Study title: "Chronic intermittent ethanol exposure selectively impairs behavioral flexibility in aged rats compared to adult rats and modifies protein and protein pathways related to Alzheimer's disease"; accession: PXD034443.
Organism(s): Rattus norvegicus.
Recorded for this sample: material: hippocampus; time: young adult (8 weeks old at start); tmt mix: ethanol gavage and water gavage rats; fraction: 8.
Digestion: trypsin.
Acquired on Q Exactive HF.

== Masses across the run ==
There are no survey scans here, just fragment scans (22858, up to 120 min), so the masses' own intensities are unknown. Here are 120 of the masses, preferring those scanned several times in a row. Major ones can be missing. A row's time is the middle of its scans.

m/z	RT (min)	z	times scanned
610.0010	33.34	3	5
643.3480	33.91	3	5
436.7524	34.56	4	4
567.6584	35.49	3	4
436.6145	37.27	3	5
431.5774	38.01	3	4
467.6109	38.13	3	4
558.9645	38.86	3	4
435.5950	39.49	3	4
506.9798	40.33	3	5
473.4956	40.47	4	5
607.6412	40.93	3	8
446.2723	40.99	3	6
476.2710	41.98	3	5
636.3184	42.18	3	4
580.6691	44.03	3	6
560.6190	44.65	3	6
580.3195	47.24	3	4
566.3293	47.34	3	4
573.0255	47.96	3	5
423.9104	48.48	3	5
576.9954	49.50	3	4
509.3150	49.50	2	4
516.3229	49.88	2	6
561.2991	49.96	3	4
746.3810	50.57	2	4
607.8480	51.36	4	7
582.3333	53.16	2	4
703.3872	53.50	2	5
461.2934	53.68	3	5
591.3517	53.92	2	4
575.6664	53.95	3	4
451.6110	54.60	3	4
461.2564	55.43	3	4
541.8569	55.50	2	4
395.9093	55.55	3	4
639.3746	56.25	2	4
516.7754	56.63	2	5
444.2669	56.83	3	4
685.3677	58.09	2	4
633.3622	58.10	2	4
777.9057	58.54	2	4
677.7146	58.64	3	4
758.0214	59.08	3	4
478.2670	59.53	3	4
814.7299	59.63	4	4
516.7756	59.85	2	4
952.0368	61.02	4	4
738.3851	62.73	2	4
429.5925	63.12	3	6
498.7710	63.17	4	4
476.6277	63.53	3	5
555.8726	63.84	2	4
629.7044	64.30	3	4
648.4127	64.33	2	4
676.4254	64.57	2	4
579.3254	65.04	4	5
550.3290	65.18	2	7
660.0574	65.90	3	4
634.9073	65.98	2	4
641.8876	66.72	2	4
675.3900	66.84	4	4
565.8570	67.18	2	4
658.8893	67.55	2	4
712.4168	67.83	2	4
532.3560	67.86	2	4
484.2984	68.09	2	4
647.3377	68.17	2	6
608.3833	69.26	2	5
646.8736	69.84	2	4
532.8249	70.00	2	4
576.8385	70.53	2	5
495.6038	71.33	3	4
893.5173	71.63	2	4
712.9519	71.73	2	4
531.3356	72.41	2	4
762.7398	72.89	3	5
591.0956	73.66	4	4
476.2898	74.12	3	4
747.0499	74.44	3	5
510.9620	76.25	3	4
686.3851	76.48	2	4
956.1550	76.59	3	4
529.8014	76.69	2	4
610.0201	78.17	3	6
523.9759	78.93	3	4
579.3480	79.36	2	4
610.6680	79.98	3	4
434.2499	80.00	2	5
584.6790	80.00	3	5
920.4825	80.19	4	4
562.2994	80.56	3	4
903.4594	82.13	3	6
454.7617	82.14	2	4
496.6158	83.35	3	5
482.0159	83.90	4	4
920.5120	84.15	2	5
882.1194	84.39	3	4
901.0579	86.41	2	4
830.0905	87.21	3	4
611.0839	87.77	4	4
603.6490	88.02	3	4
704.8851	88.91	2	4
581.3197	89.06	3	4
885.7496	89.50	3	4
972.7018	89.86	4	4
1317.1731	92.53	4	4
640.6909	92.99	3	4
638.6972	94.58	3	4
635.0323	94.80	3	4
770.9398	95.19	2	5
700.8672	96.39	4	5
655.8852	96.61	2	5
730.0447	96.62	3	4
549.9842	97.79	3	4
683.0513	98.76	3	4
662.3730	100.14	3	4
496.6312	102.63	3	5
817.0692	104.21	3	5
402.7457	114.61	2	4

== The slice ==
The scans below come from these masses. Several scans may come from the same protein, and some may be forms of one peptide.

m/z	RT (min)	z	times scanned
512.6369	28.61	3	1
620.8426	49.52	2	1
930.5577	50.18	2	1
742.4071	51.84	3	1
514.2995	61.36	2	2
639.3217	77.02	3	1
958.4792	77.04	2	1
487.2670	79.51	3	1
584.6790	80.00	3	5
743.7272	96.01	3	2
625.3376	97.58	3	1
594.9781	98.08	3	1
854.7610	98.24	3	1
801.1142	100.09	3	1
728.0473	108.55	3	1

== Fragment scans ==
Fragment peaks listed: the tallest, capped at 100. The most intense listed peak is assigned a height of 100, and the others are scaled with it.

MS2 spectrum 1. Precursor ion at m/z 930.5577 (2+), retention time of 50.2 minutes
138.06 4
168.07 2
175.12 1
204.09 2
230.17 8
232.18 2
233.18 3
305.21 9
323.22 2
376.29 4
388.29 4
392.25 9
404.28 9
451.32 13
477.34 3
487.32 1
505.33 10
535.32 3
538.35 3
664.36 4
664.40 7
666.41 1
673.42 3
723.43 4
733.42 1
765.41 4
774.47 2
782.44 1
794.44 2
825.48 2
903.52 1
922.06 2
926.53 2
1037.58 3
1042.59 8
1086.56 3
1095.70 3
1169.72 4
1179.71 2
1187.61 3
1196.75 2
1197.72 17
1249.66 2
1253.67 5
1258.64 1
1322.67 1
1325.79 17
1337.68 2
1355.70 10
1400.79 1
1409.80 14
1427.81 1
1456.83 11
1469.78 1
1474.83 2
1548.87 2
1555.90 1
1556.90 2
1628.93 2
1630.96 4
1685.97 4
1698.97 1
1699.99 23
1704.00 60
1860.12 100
What each peak is:
1860.12	p
1325.79	y6
1197.72	b5
1409.80	b7
451.32	y1
1456.83	y7
404.28	b1
305.21	cleaved tag
664.36	b3
1169.72	a5
376.29	a1
765.41	b4
535.32	b2
1095.70	y4
794.44	int. METK[TMTpro]
1179.71	b5-H2O
1196.75	y5
Match: [TMTpro]-VMETK[TMTpro]PDK[TMTpro] [secure, 99%]
From: Ubiquitin recognition factor in ER-associated degradation protein 1 (Ufd1, Q9ES53)

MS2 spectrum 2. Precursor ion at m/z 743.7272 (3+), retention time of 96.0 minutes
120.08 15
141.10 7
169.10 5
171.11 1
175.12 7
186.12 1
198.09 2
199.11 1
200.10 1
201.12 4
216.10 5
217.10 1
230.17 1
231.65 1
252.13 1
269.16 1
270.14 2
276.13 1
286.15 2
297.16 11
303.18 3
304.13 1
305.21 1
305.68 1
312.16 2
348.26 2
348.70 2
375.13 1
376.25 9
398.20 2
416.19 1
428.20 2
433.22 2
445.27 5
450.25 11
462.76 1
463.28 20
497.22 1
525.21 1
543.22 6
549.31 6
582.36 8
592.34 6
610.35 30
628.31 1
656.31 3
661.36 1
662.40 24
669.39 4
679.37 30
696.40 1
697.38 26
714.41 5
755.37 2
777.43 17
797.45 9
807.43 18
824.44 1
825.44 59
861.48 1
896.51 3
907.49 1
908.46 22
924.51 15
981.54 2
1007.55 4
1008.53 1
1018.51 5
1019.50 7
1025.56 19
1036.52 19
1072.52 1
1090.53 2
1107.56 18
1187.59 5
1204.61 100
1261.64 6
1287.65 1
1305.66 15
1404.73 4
What each peak is:
1204.61	y10
825.44	b5
679.37	b4-H2O
610.35	b3
697.38	b4
662.40	y5
908.46	y7
463.28	b2
1025.56	b7
1036.52	y8
1107.56	y9
807.43	b5-H2O
777.43	y6
120.08	immonium F
1305.66	y11
924.51	b6
297.16	int. PAQ
450.25	y3
376.25	b1
797.45	a5
582.36	a3
1019.50	y8-NH3
141.10	int. PA-CO
175.12	y1
549.31	y4
592.34	b3-H2O
543.22	int. PAQMD
1187.59	y10-NH3
169.10	int. PA
445.27	b2-H2O
1018.51	y8-H2O
216.10	int. SQ
201.12	int. VT
1007.55	b7-H2O
1404.73	y12
669.39	a4
896.51	a6
303.18	y2
656.31	int. PAQMDL
433.22	y3-NH3
198.09	int. SQ-H2O
270.14	int. TPA
286.15	y2-NH3
428.20	int. PAQM
348.26	a1
1090.53	y9-NH3
398.20	int. TPAQ
171.11	int. TP-CO
199.11	int. TP
1008.53	b7-NH3
200.10	int. AQ
305.21	cleaved tag
375.13	int. QMD
1287.65	y11-H2O
907.49	b6-NH3
276.13	int. FQ
252.13	int. TPA-H2O
Match: [TMTpro]-ASFSQVTPAQMDLVFQR [secure, 99%]
From: Kynurenine/alpha-aminoadipate aminotransferase, mitochondrial (Aadat, Q64602)

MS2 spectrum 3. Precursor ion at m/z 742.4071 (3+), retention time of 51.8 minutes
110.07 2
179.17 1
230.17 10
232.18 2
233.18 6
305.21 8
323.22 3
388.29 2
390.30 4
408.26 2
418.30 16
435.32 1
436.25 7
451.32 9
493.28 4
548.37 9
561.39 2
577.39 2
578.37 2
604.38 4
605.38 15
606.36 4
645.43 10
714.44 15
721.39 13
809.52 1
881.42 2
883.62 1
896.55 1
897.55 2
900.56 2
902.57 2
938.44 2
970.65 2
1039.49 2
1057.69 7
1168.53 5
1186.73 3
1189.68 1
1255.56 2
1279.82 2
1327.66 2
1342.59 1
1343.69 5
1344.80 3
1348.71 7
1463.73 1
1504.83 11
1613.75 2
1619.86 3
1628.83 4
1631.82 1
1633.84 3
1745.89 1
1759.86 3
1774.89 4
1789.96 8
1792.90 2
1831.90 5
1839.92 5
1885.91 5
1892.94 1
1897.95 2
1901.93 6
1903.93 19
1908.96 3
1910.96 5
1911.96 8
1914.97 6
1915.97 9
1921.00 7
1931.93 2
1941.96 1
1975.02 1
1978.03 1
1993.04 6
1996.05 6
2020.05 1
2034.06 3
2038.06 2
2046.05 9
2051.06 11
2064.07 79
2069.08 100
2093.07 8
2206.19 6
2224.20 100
What each peak is:
721.39	b4
1504.83	y8
451.32	y1
1789.96	y11
305.21	cleaved tag
436.25	b1
1057.69	y4
1168.53	b8
1774.89	b11
493.28	b2
606.36	b3
1619.86	y9
1344.80	y7
1186.73	y5
408.26	a1
1255.56	b9
881.42	b5
938.44	b6
1039.49	b7
578.37	a3
970.65	y3
883.62	y2
1342.59	b10
Match: [TMTpro]-MGLDC[Carbamidomethyl]GTESSK[TMTpro]K[TMTpro] [probable, 90%]
From: Phosphoglycerate kinase 1 (Pgk1, P16617)

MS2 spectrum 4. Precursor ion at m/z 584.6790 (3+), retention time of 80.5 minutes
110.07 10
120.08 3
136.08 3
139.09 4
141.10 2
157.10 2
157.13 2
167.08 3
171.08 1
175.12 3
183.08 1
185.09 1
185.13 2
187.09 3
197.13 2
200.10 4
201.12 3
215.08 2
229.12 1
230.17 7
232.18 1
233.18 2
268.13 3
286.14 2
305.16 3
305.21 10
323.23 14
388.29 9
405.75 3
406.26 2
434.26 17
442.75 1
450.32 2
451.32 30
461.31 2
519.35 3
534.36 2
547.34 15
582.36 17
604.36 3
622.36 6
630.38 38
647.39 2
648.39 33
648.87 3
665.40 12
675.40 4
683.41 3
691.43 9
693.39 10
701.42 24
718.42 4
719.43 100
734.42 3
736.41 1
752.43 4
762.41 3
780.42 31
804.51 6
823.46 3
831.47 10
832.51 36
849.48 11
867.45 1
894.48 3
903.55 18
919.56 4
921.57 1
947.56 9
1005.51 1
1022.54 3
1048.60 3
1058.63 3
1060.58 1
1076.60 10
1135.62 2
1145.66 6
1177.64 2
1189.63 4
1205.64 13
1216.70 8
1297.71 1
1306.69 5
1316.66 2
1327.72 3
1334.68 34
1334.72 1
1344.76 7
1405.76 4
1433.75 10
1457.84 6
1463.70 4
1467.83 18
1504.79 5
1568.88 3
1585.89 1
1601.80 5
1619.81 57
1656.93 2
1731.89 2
What each peak is:
719.43	b4
630.38	b3-H2O
832.51	b5
648.39	b3
451.32	y1
701.42	b4-H2O
903.55	b6
434.26	b1
582.36	y2
547.34	b2
665.40	y3
849.48	y5
831.47	y5-H2O
305.21	cleaved tag
691.43	a4
804.51	a5
752.43	y4
734.42	y4-H2O
268.13	int. PST[Dehydrated]
167.08	int. PS-H2O
519.35	a2
187.09	int. T[Dehydrated]M-CO
157.13	int. AL-CO
157.10	int. PS-CO
185.13	int. AL
406.26	a1
647.39	y3-H2O
215.08	int. T[Dehydrated]M
171.08	int. ST[Dehydrated]
185.09	int. PS
Match: [TMTpro]-EITALAPST[Dehydrated]MK[TMTpro] [favoured, 65%]; [TMTpro]-EITALAPS[Dehydrated]TMK[TMTpro] [outside chance, 25%]
The fragments leave the site open.
From: Actin, cytoplasmic 1 (Actb, P60711) (or a close relative)

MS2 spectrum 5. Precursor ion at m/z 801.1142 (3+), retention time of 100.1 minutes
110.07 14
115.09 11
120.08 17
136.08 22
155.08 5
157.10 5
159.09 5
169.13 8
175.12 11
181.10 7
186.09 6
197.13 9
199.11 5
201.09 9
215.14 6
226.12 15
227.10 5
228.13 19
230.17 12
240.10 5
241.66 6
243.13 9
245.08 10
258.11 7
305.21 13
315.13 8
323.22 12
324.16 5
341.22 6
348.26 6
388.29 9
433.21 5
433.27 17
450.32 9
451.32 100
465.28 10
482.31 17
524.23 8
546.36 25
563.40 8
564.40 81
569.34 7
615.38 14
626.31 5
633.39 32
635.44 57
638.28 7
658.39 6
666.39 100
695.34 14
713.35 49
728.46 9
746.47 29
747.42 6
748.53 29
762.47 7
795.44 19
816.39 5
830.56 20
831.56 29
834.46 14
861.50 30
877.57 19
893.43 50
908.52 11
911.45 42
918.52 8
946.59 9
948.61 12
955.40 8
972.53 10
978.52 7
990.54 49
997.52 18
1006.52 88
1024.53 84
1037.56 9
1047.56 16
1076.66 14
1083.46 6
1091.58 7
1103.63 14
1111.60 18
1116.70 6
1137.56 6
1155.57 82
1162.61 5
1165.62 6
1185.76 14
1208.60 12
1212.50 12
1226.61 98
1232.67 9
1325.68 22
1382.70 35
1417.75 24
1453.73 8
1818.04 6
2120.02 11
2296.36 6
What each peak is:
451.32	y1
1226.61	b9
1006.52	b7-H2O
1024.53	b7
1155.57	b8
564.40	y2
635.44	y3
893.43	b6-H2O
713.35	b4
911.45	b6
1382.70	b11
748.53	y4
1325.68	b10
228.13	int. AVG
877.57	y5
795.44	p-NH3 3+
1076.66	y8
615.38	y10-NH3 2+
695.34	b4-H2O
305.21	cleaved tag
1208.60	b9-H2O
948.61	y6
201.09	int. AE
197.13	int. TI-H2O
243.13	int. EL
1453.73	b12
1091.58	b8-CH4SO
181.10	int. PT-H2O
215.14	int. TI
1137.56	b8-H2O
157.10	int. VG
1162.61	b9-CH4SO
199.11	int. PT
626.31	b3
Match: [TMTpro]-SM[Oxidation]SSPTIMAVGAAELALK[TMTpro] [secure, 99%]
From: 3-oxoacyl-[acyl-carrier-protein] synthase, mitochondrial (Oxsm, G3V6R7)

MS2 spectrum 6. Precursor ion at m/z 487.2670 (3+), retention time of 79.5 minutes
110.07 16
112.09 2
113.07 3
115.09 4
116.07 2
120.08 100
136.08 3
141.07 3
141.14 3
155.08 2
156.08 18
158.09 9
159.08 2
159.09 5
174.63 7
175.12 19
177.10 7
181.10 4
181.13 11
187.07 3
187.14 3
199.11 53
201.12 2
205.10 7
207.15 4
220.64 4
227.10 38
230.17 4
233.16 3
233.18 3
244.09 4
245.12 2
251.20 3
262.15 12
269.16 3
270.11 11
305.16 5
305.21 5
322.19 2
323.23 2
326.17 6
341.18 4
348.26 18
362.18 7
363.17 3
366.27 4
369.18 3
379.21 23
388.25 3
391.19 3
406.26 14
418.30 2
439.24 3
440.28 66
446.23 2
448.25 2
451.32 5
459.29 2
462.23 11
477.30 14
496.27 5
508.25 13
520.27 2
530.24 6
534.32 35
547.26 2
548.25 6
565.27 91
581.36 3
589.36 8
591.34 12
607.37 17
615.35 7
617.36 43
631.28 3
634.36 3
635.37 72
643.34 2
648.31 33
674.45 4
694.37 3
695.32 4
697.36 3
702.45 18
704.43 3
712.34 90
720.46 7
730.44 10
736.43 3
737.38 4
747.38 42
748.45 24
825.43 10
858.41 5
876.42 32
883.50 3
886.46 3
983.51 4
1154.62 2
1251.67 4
What each peak is:
120.08	immonium F
565.27	y5
712.34	y6
635.37	b4
617.36	b4-H2O
534.32	b3
748.45	b5
379.21	y3
175.12	y1
607.37	a4
406.26	b1
477.30	b2
508.25	y4
730.44	b5-H2O
825.43	y7
158.09	y1-NH3
177.10	int. FG-CO
720.46	a5
205.10	int. FG
362.18	y3-NH3
548.25	y5-NH3
305.16	y2-NH3
305.21	cleaved tag
695.32	y6-NH3
244.09	int. GEG
141.07	int. GT-H2O
187.07	int. GE
112.09	immonium R-NH3
459.29	b2-H2O
159.08	int. GT
547.26	y5-H2O
322.19	y2
Match: [TMTpro]-TAGTLFGEGFR [secure, 99%]
From: ATPase family AAA domain-containing protein 3A (Atad3a, Q3KRE0)

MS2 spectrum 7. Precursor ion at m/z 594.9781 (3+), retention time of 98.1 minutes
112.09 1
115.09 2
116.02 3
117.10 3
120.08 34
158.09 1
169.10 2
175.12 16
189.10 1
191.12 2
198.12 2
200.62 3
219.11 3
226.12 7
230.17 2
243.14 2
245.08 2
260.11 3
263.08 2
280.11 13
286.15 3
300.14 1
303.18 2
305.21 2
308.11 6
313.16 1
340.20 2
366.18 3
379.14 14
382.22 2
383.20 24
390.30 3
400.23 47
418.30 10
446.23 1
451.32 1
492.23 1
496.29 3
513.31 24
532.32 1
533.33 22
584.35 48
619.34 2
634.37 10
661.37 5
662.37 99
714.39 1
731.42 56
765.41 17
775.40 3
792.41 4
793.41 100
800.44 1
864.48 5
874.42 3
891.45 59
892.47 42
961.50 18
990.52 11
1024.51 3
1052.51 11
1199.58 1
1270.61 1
What each peak is:
793.41	b4
662.37	b3
891.45	y7
731.42	y6
584.35	y5
400.23	y3
892.47	b5
120.08	immonium F
383.20	y3-NH3
513.31	y4
533.33	b2
765.41	a4
175.12	y1
379.14	int. C[Carbamidomethyl]FA
280.11	int. C[Carbamidomethyl]F-CO
990.52	y8
1052.51	b6
634.37	a3
418.30	b1
226.12	int. PQ
308.11	int. C[Carbamidomethyl]F
864.48	a5
286.15	y2-NH3
390.30	a1
775.40	b4-H2O
200.62	y3 2+
874.42	y7-NH3
260.11	int. VC[Carbamidomethyl]
219.11	int. FA
496.29	y4-NH3
1024.51	a6
303.18	y2
305.21	cleaved tag
198.12	int. PQ-CO
191.12	int. FA-CO
382.22	y3-H2O
245.08	int. DE
1270.61	b8
492.23	int. C[Carbamidomethyl]FAL
112.09	immonium R-NH3
1199.58	b7
446.23	y7 2+
158.09	y1-NH3
714.39	y6-NH3
Match: [TMTpro]-IDEMVC[Carbamidomethyl]FALPQR [secure, 99%]
From: ATPase family AAA domain-containing protein 3A (Atad3a, Q3KRE0)

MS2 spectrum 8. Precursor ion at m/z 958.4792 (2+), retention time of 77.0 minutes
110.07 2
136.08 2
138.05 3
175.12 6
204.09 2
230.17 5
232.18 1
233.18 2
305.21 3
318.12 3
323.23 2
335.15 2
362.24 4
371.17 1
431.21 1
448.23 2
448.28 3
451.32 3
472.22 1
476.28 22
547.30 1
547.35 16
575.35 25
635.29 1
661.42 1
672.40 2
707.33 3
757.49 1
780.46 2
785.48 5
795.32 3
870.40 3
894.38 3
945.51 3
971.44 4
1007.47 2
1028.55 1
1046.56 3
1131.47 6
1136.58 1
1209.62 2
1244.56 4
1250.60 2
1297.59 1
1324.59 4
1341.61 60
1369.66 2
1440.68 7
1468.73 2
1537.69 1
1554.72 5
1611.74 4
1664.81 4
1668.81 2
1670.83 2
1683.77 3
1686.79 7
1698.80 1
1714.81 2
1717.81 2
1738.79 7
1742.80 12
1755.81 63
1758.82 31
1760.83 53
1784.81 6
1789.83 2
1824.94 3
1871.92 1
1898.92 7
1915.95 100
What each peak is:
1915.95	p
1341.61	y10
575.35	b3
476.28	b2
547.35	a3
1440.68	y11
1131.47	y8
175.12	y1
785.48	b5
1554.72	y12
362.24	b1
971.44	y7
1324.59	y10-NH3
1244.56	y9
870.40	y6
945.51	b6
305.21	cleaved tag
448.28	a2
318.12	y2-NH3
1046.56	b7
795.32	int. PLC[Carbamidomethyl]TYC[Carbamidomethyl]
707.33	y5
1369.66	b9
136.08	immonium Y
672.40	b4
1209.62	b8
448.23	y3
1468.73	b10
335.15	y2
371.17	int. PLC[Carbamidomethyl]
431.21	y3-NH3
547.30	y4
757.49	a5
1028.55	b7-H2O
1537.69	y12-NH3
472.22	int. PLC[Carbamidomethyl]T
635.29	int. PLC[Carbamidomethyl]TY
Match: [TMTpro]-GNVPLC[Carbamidomethyl]TYC[Carbamidomethyl]VIC[Carbamidomethyl]R [secure, 99%]
From: Diacylglycerol kinase (Dgke, A0A096UWG9)

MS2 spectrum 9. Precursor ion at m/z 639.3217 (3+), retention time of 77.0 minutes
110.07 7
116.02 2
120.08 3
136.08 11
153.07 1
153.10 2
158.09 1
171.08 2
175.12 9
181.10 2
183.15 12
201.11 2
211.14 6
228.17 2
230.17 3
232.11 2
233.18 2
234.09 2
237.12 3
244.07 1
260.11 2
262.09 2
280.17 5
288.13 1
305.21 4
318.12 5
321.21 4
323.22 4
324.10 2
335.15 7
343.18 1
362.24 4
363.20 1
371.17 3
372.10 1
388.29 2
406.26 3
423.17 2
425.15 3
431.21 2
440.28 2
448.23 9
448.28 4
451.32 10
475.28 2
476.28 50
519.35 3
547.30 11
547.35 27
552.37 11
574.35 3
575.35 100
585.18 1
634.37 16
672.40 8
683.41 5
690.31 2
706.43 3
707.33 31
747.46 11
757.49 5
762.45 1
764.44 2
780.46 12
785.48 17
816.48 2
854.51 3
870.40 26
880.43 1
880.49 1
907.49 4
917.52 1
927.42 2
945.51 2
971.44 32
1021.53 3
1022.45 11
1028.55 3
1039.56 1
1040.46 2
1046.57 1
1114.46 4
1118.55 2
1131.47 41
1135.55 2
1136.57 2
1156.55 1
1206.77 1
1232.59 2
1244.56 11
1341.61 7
The same neutral mass as scan 8, at another charge and at about the same time. Recurring here: scan 8's y3, y4, y5, y6, y7, y8, y9 and y10.
What each peak is:
575.35	b3
476.28	b2
1131.47	y8
971.44	y7
707.33	y5
547.35	a3
870.40	y6
785.48	b5
183.15	int. PL-CO
1244.56	y9
136.08	immonium Y
547.30	y4
448.23	y3
175.12	y1
672.40	b4
1341.61	y10
335.15	y2
211.14	int. PL
318.12	y2-NH3
757.49	a5
448.28	a2
305.21	cleaved tag
1114.46	y8-NH3
362.24	b1
371.17	int. PLC[Carbamidomethyl]
1028.55	b7-H2O
425.15	int. C[Carbamidomethyl]TY
945.51	b6
260.11	int. C[Carbamidomethyl]V
324.10	int. YC[Carbamidomethyl]
431.21	y3-NH3
232.11	int. C[Carbamidomethyl]V-CO
262.09	int. C[Carbamidomethyl]T
690.31	y5-NH3
234.09	int. C[Carbamidomethyl]T-CO
423.17	int. YC[Carbamidomethyl]V
244.07	int. C[Carbamidomethyl]T-H2O
158.09	y1-NH3
1046.57	b7
917.52	a6
585.18	int. C[Carbamidomethyl]TYC[Carbamidomethyl]
Match: [TMTpro]-GNVPLC[Carbamidomethyl]TYC[Carbamidomethyl]VIC[Carbamidomethyl]R [secure, 99%]
From: Diacylglycerol kinase (Dgke, A0A096UWG9)
Further peaks fit a co-eluting peptide: [TMTpro]-TIDLC[Carbamidomethyl]NNPMTK[TMTpro] (3+), giving y1 451.32, b2 519.35, y2 552.37, b3 634.37, y3 683.41, b4 747.46, y4 780.46, b5 907.49, b6 1021.53

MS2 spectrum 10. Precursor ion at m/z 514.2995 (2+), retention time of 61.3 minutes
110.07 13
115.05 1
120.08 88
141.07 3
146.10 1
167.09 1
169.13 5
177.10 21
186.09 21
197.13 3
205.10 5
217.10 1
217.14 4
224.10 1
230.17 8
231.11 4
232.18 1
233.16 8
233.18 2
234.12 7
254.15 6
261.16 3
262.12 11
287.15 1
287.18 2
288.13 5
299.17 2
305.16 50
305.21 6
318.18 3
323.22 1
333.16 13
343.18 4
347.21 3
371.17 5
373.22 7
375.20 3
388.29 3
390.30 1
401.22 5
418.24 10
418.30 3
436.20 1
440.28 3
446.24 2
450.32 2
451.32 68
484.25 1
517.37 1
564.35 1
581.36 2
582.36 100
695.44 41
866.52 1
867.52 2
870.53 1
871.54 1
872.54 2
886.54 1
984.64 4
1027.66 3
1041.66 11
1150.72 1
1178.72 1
What each peak is:
582.36	y2
120.08	immonium F
451.32	y1
305.16	a4
695.44	y3
177.10	int. GF-CO
186.09	b3
333.16	b4
262.12	int. GGF
418.24	a5
233.16	int. FL-CO
305.21	cleaved tag
205.10	int. GF
375.20	int. GGFL
318.18	int. GFL
261.16	int. FL
446.24	b5
115.05	int. GG
564.35	y2-H2O
Match: AGGFLMK[TMTpro] [probable, 90%]
From: Phosphoglycerate kinase 1 (Pgk1, P16617)

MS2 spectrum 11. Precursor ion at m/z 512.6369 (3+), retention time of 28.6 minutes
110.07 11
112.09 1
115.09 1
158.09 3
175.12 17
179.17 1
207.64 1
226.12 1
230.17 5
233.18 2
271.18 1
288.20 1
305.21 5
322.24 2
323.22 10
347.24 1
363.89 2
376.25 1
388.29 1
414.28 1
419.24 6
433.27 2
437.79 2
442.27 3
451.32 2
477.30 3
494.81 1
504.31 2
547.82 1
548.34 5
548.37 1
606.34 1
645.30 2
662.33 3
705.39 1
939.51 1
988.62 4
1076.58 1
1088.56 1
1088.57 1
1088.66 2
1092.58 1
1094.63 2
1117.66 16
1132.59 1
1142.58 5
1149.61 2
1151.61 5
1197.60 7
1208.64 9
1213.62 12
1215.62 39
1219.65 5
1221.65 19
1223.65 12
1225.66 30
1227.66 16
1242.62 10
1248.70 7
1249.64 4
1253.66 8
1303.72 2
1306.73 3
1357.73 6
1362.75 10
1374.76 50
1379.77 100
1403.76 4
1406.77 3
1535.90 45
What each peak is:
1535.90	p
175.12	y1
1117.66	b4
110.07	immonium H
1248.70	b5
419.24	y3
305.21	cleaved tag
988.62	b3
662.33	y5
442.27	b1
158.09	y1-NH3
1094.63	y6
437.79	b2 2+
645.30	y5-NH3
414.28	a1
494.81	b3 2+
288.20	y2
112.09	immonium R-NH3
271.18	y2-NH3
547.82	y6 2+
Match: [TMTpro]-HK[TMTpro]NEMLR [probable, 90%]
From: ATPase family AAA domain-containing protein 3A (Atad3a, Q3KRE0)

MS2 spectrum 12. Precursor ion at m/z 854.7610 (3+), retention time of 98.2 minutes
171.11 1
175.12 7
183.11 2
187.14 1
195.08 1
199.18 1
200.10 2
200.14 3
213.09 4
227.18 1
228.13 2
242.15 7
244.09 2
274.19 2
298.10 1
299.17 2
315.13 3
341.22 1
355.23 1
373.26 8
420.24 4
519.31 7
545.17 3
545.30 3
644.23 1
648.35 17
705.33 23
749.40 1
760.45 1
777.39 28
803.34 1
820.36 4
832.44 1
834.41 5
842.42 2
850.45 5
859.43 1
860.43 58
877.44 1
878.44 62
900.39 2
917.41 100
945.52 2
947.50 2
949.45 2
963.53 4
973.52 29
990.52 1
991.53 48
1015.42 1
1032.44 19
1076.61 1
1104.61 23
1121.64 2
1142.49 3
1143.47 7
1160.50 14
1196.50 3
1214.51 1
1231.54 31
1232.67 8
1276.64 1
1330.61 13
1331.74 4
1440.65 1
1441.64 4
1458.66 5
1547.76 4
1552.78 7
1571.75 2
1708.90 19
What each peak is:
917.41	y8
878.44	b5
860.43	b5-H2O
991.53	b6
1231.54	y11
973.52	b6-H2O
777.39	b4
1104.61	b7
705.33	y6
1032.44	y9
648.35	b3
1160.50	y10
1330.61	y12
1232.67	b8
373.26	y3
175.12	y1
242.15	int. LQ
519.31	b2
1143.47	y10-NH3
1458.66	y13
834.41	y15-NH3 2+
850.45	a5
963.53	a6
820.36	y7
420.24	b1
1441.64	y13-NH3
1331.74	b9
213.09	int. DP
545.30	y5
545.17	int. PDC[Carbamidomethyl]GD
1142.49	y10-H2O
200.14	int. QV-CO
315.13	int. AQD
949.45	y17-NH3 2+
900.39	y8-NH3
274.19	y2
244.09	int. QD
228.13	int. QV
200.10	int. AQ
299.17	int. QVA
1571.75	y14
1440.65	y13-H2O
749.40	a4
644.23	int. PDC[Carbamidomethyl]GDV
227.18	int. LL
1214.51	y11-NH3
341.22	int. LQV
1076.61	a7
355.23	int. LLQ
803.34	y7-NH3
1015.42	y9-NH3
199.18	int. LL-CO
171.11	int. VA
Match: [TMTpro]-DVEETLLQVAQDPDC[Carbamidomethyl]GDVVR [secure, 99%]
From: Phosphatidate cytidylyltransferase, mitochondrial (Tamm41, D3ZKT0)

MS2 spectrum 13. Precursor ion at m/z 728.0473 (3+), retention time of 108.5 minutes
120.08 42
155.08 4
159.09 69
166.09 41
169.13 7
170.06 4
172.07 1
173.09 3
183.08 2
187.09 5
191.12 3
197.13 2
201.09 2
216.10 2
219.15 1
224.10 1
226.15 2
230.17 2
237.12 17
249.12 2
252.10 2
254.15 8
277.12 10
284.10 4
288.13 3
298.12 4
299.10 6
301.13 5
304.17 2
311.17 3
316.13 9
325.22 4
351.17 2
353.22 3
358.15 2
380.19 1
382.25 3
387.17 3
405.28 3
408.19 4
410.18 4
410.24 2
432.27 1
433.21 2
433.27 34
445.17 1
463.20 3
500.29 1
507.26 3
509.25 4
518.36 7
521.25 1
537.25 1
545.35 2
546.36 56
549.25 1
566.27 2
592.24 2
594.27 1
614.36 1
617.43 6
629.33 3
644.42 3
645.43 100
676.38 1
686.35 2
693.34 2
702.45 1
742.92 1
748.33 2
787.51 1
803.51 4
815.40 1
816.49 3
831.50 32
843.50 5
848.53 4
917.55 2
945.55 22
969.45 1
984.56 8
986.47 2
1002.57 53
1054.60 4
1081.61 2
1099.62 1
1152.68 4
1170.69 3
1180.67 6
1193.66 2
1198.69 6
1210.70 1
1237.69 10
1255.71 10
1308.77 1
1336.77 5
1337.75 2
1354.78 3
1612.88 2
What each peak is:
645.43	b3
159.09	immonium W
546.36	b2
1002.57	b6
120.08	immonium F
166.09	y1
433.27	b1
831.50	b4
945.55	b5
237.12	y2
277.12	int. FE
1237.69	b9-H2O
1255.71	b9
316.13	int. EW
984.56	b6-H2O
254.15	int. GPV
169.13	int. PV-CO
518.36	a2
617.43	a3
1198.69	b8
1180.67	b8-H2O
1336.77	b10-H2O
301.13	int. WN
803.51	a4
155.08	int. GP
298.12	int. EW-H2O
463.20	int. FEW
629.33	int. PVGVFE
288.13	int. EW-CO
353.22	int. PVGV
387.17	int. WEA
405.28	a1
1354.78	b10
173.09	int. EA-CO
1170.69	a8
311.17	int. GPVG
304.17	int. GVF
197.13	int. PV
201.09	int. EA
917.55	a5
592.24	int. FEWE
249.12	int. FE-CO
1612.88	b12-H2O
1081.61	b7-H2O
358.15	int. WNG
433.21	int. GVFE
183.08	int. EA-H2O
1337.75	b10-NH3
500.29	int. PVGVF
172.07	int. NG
445.17	int. EWE
1099.62	b7
Match: [TMTpro]-QIVWNGPVGVFEWEAF [secure, 99%]
From: Phosphoglycerate kinase 1 (Pgk1, P16617)

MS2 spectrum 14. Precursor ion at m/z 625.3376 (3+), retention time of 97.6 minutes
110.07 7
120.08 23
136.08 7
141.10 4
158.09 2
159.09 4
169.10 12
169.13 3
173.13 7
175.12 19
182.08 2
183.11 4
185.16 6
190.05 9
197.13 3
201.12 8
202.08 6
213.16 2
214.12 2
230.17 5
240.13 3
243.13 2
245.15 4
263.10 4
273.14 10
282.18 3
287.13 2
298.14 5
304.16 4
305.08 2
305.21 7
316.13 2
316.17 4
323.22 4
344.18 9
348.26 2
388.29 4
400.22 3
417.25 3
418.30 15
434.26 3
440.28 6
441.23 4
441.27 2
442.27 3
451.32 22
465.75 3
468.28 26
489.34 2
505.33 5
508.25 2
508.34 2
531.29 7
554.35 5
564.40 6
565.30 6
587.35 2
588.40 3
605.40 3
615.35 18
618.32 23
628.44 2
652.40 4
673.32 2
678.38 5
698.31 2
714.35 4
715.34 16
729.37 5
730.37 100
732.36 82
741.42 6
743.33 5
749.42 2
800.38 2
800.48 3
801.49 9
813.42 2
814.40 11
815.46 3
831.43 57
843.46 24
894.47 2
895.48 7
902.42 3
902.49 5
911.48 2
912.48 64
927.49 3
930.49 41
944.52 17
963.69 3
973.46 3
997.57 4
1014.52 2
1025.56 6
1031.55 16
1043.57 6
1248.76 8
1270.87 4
What each peak is:
730.37	b3
732.36	y6
912.48	b5-H2O
831.43	y7
930.49	b5
468.28	b1
843.46	b4
618.32	y5
120.08	immonium F
175.12	y1
615.35	b2
944.52	y8
1031.55	y9
715.34	y6-NH3
814.40	y7-NH3
201.12	int. LS
305.21	cleaved tag
173.13	int. LS-CO
531.29	y4
136.08	immonium Y
202.08	int. NS
1025.56	b6-H2O
1043.57	b6
440.28	a1
185.16	int. LV-CO
902.49	a5
183.11	int. LS-H2O
714.35	y6-H2O
263.10	int. FD
304.16	y2
417.25	y3
815.46	a4
927.49	y8-NH3
400.22	y3-NH3
316.13	int. NSN
1014.52	y9-NH3
587.35	a2
158.09	y1-NH3
287.13	y2-NH3
214.12	int. VN
813.42	y7-H2O
243.13	int. LE
213.16	int. LV
Match: [TMTpro]-YFDLSLVNSNLER [secure, 99%]
From: MAGUK p55 subfamily member 2 (Mpp2, D3ZAA9)

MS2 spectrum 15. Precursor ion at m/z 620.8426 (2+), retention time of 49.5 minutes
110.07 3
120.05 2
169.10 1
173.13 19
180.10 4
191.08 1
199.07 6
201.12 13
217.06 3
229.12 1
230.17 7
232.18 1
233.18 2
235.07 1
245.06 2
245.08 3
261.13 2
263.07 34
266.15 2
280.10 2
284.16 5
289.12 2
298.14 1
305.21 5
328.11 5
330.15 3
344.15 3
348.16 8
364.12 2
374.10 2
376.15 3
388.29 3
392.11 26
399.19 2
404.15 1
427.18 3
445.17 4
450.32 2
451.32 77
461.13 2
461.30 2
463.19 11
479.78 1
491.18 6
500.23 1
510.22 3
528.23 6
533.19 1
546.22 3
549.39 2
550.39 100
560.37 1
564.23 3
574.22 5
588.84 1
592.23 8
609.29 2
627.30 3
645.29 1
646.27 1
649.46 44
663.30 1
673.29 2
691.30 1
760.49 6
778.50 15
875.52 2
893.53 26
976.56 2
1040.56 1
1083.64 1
What each peak is:
550.39	y2
451.32	y1
649.46	y3
263.07	int. M[Oxidation]D
392.11	int. M[Oxidation]DE
893.53	y5
173.13	a2
778.50	y4
201.12	b2
463.19	b4
348.16	b3
592.23	b5
491.18	int. M[Oxidation]DEV
760.49	y4-H2O
528.23	b5-CH4SO
305.21	cleaved tag
574.22	b5-H2O
284.16	b3-CH4SO
445.17	b4-H2O
564.23	a5
627.30	b6-CH4SO
330.15	b3-H2O
245.08	int. DE
376.15	int. LM[Oxidation]D
344.15	int. DEV
374.10	int. M[Oxidation]DE-H2O
976.56	y6-CH4SO
399.19	b4-CH4SO
261.13	int. LM[Oxidation]
875.52	y5-H2O
673.29	b6-H2O
1040.56	y6
588.84	p-CH4SO 2+
691.30	b6
663.30	a6
229.12	int. EV
235.07	int. M[Oxidation]D-CO
Match: SLM[Oxidation]DEVVK[TMTpro] [secure, 99%]
From: Phosphoglycerate kinase 1 (Pgk1, P16617)

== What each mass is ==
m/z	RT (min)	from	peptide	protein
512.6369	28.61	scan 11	[TMTpro]-HK[TMTpro]NEMLR	Atad3a
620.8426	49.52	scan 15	SLM[Oxidation]DEVVK[TMTpro]	Pgk1
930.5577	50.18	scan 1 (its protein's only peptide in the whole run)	[TMTpro]-VMETK[TMTpro]PDK[TMTpro]	Ufd1 (rests on one peptide)
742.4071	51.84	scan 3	[TMTpro]-MGLDC[Carbamidomethyl]GTESSK[TMTpro]K[TMTpro]	Pgk1
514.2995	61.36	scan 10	AGGFLMK[TMTpro]	Pgk1
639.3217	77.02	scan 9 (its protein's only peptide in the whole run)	[TMTpro]-GNVPLC[Carbamidomethyl]TYC[Carbamidomethyl]VIC[Carbamidomethyl]R	Dgke (rests on one peptide)
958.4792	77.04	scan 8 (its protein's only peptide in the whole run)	[TMTpro]-GNVPLC[Carbamidomethyl]TYC[Carbamidomethyl]VIC[Carbamidomethyl]R	Dgke (rests on one peptide)
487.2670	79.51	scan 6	[TMTpro]-TAGTLFGEGFR	Atad3a
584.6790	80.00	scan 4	[TMTpro]-EITALAPST[Dehydrated]MK[TMTpro] (site uncertain)	Actb (or a close relative)
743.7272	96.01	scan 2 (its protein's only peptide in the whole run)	[TMTpro]-ASFSQVTPAQMDLVFQR	Aadat (rests on one peptide)
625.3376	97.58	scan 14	[TMTpro]-YFDLSLVNSNLER	Mpp2
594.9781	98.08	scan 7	[TMTpro]-IDEMVC[Carbamidomethyl]FALPQR	Atad3a
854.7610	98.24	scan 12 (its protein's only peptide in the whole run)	[TMTpro]-DVEETLLQVAQDPDC[Carbamidomethyl]GDVVR	Tamm41 (rests on one peptide)
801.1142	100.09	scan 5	[TMTpro]-SM[Oxidation]SSPTIMAVGAAELALK[TMTpro]	Oxsm
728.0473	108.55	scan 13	[TMTpro]-QIVWNGPVGVFEWEAF	Pgk1

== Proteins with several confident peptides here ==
- Scans 3, 10, 13 and 15: 4 peptides of Phosphoglycerate kinase 1 (Pgk1, P16617). These scans cover residues 185-191, 312-323, 333-348 and 354-361 of its 417 residues.
- Scans 6, 7 and 11: 3 peptides of ATPase family AAA domain-containing protein 3A (Atad3a, Q3KRE0). These scans cover residues 181-187, 227-237 and 466-477 of its 591 residues.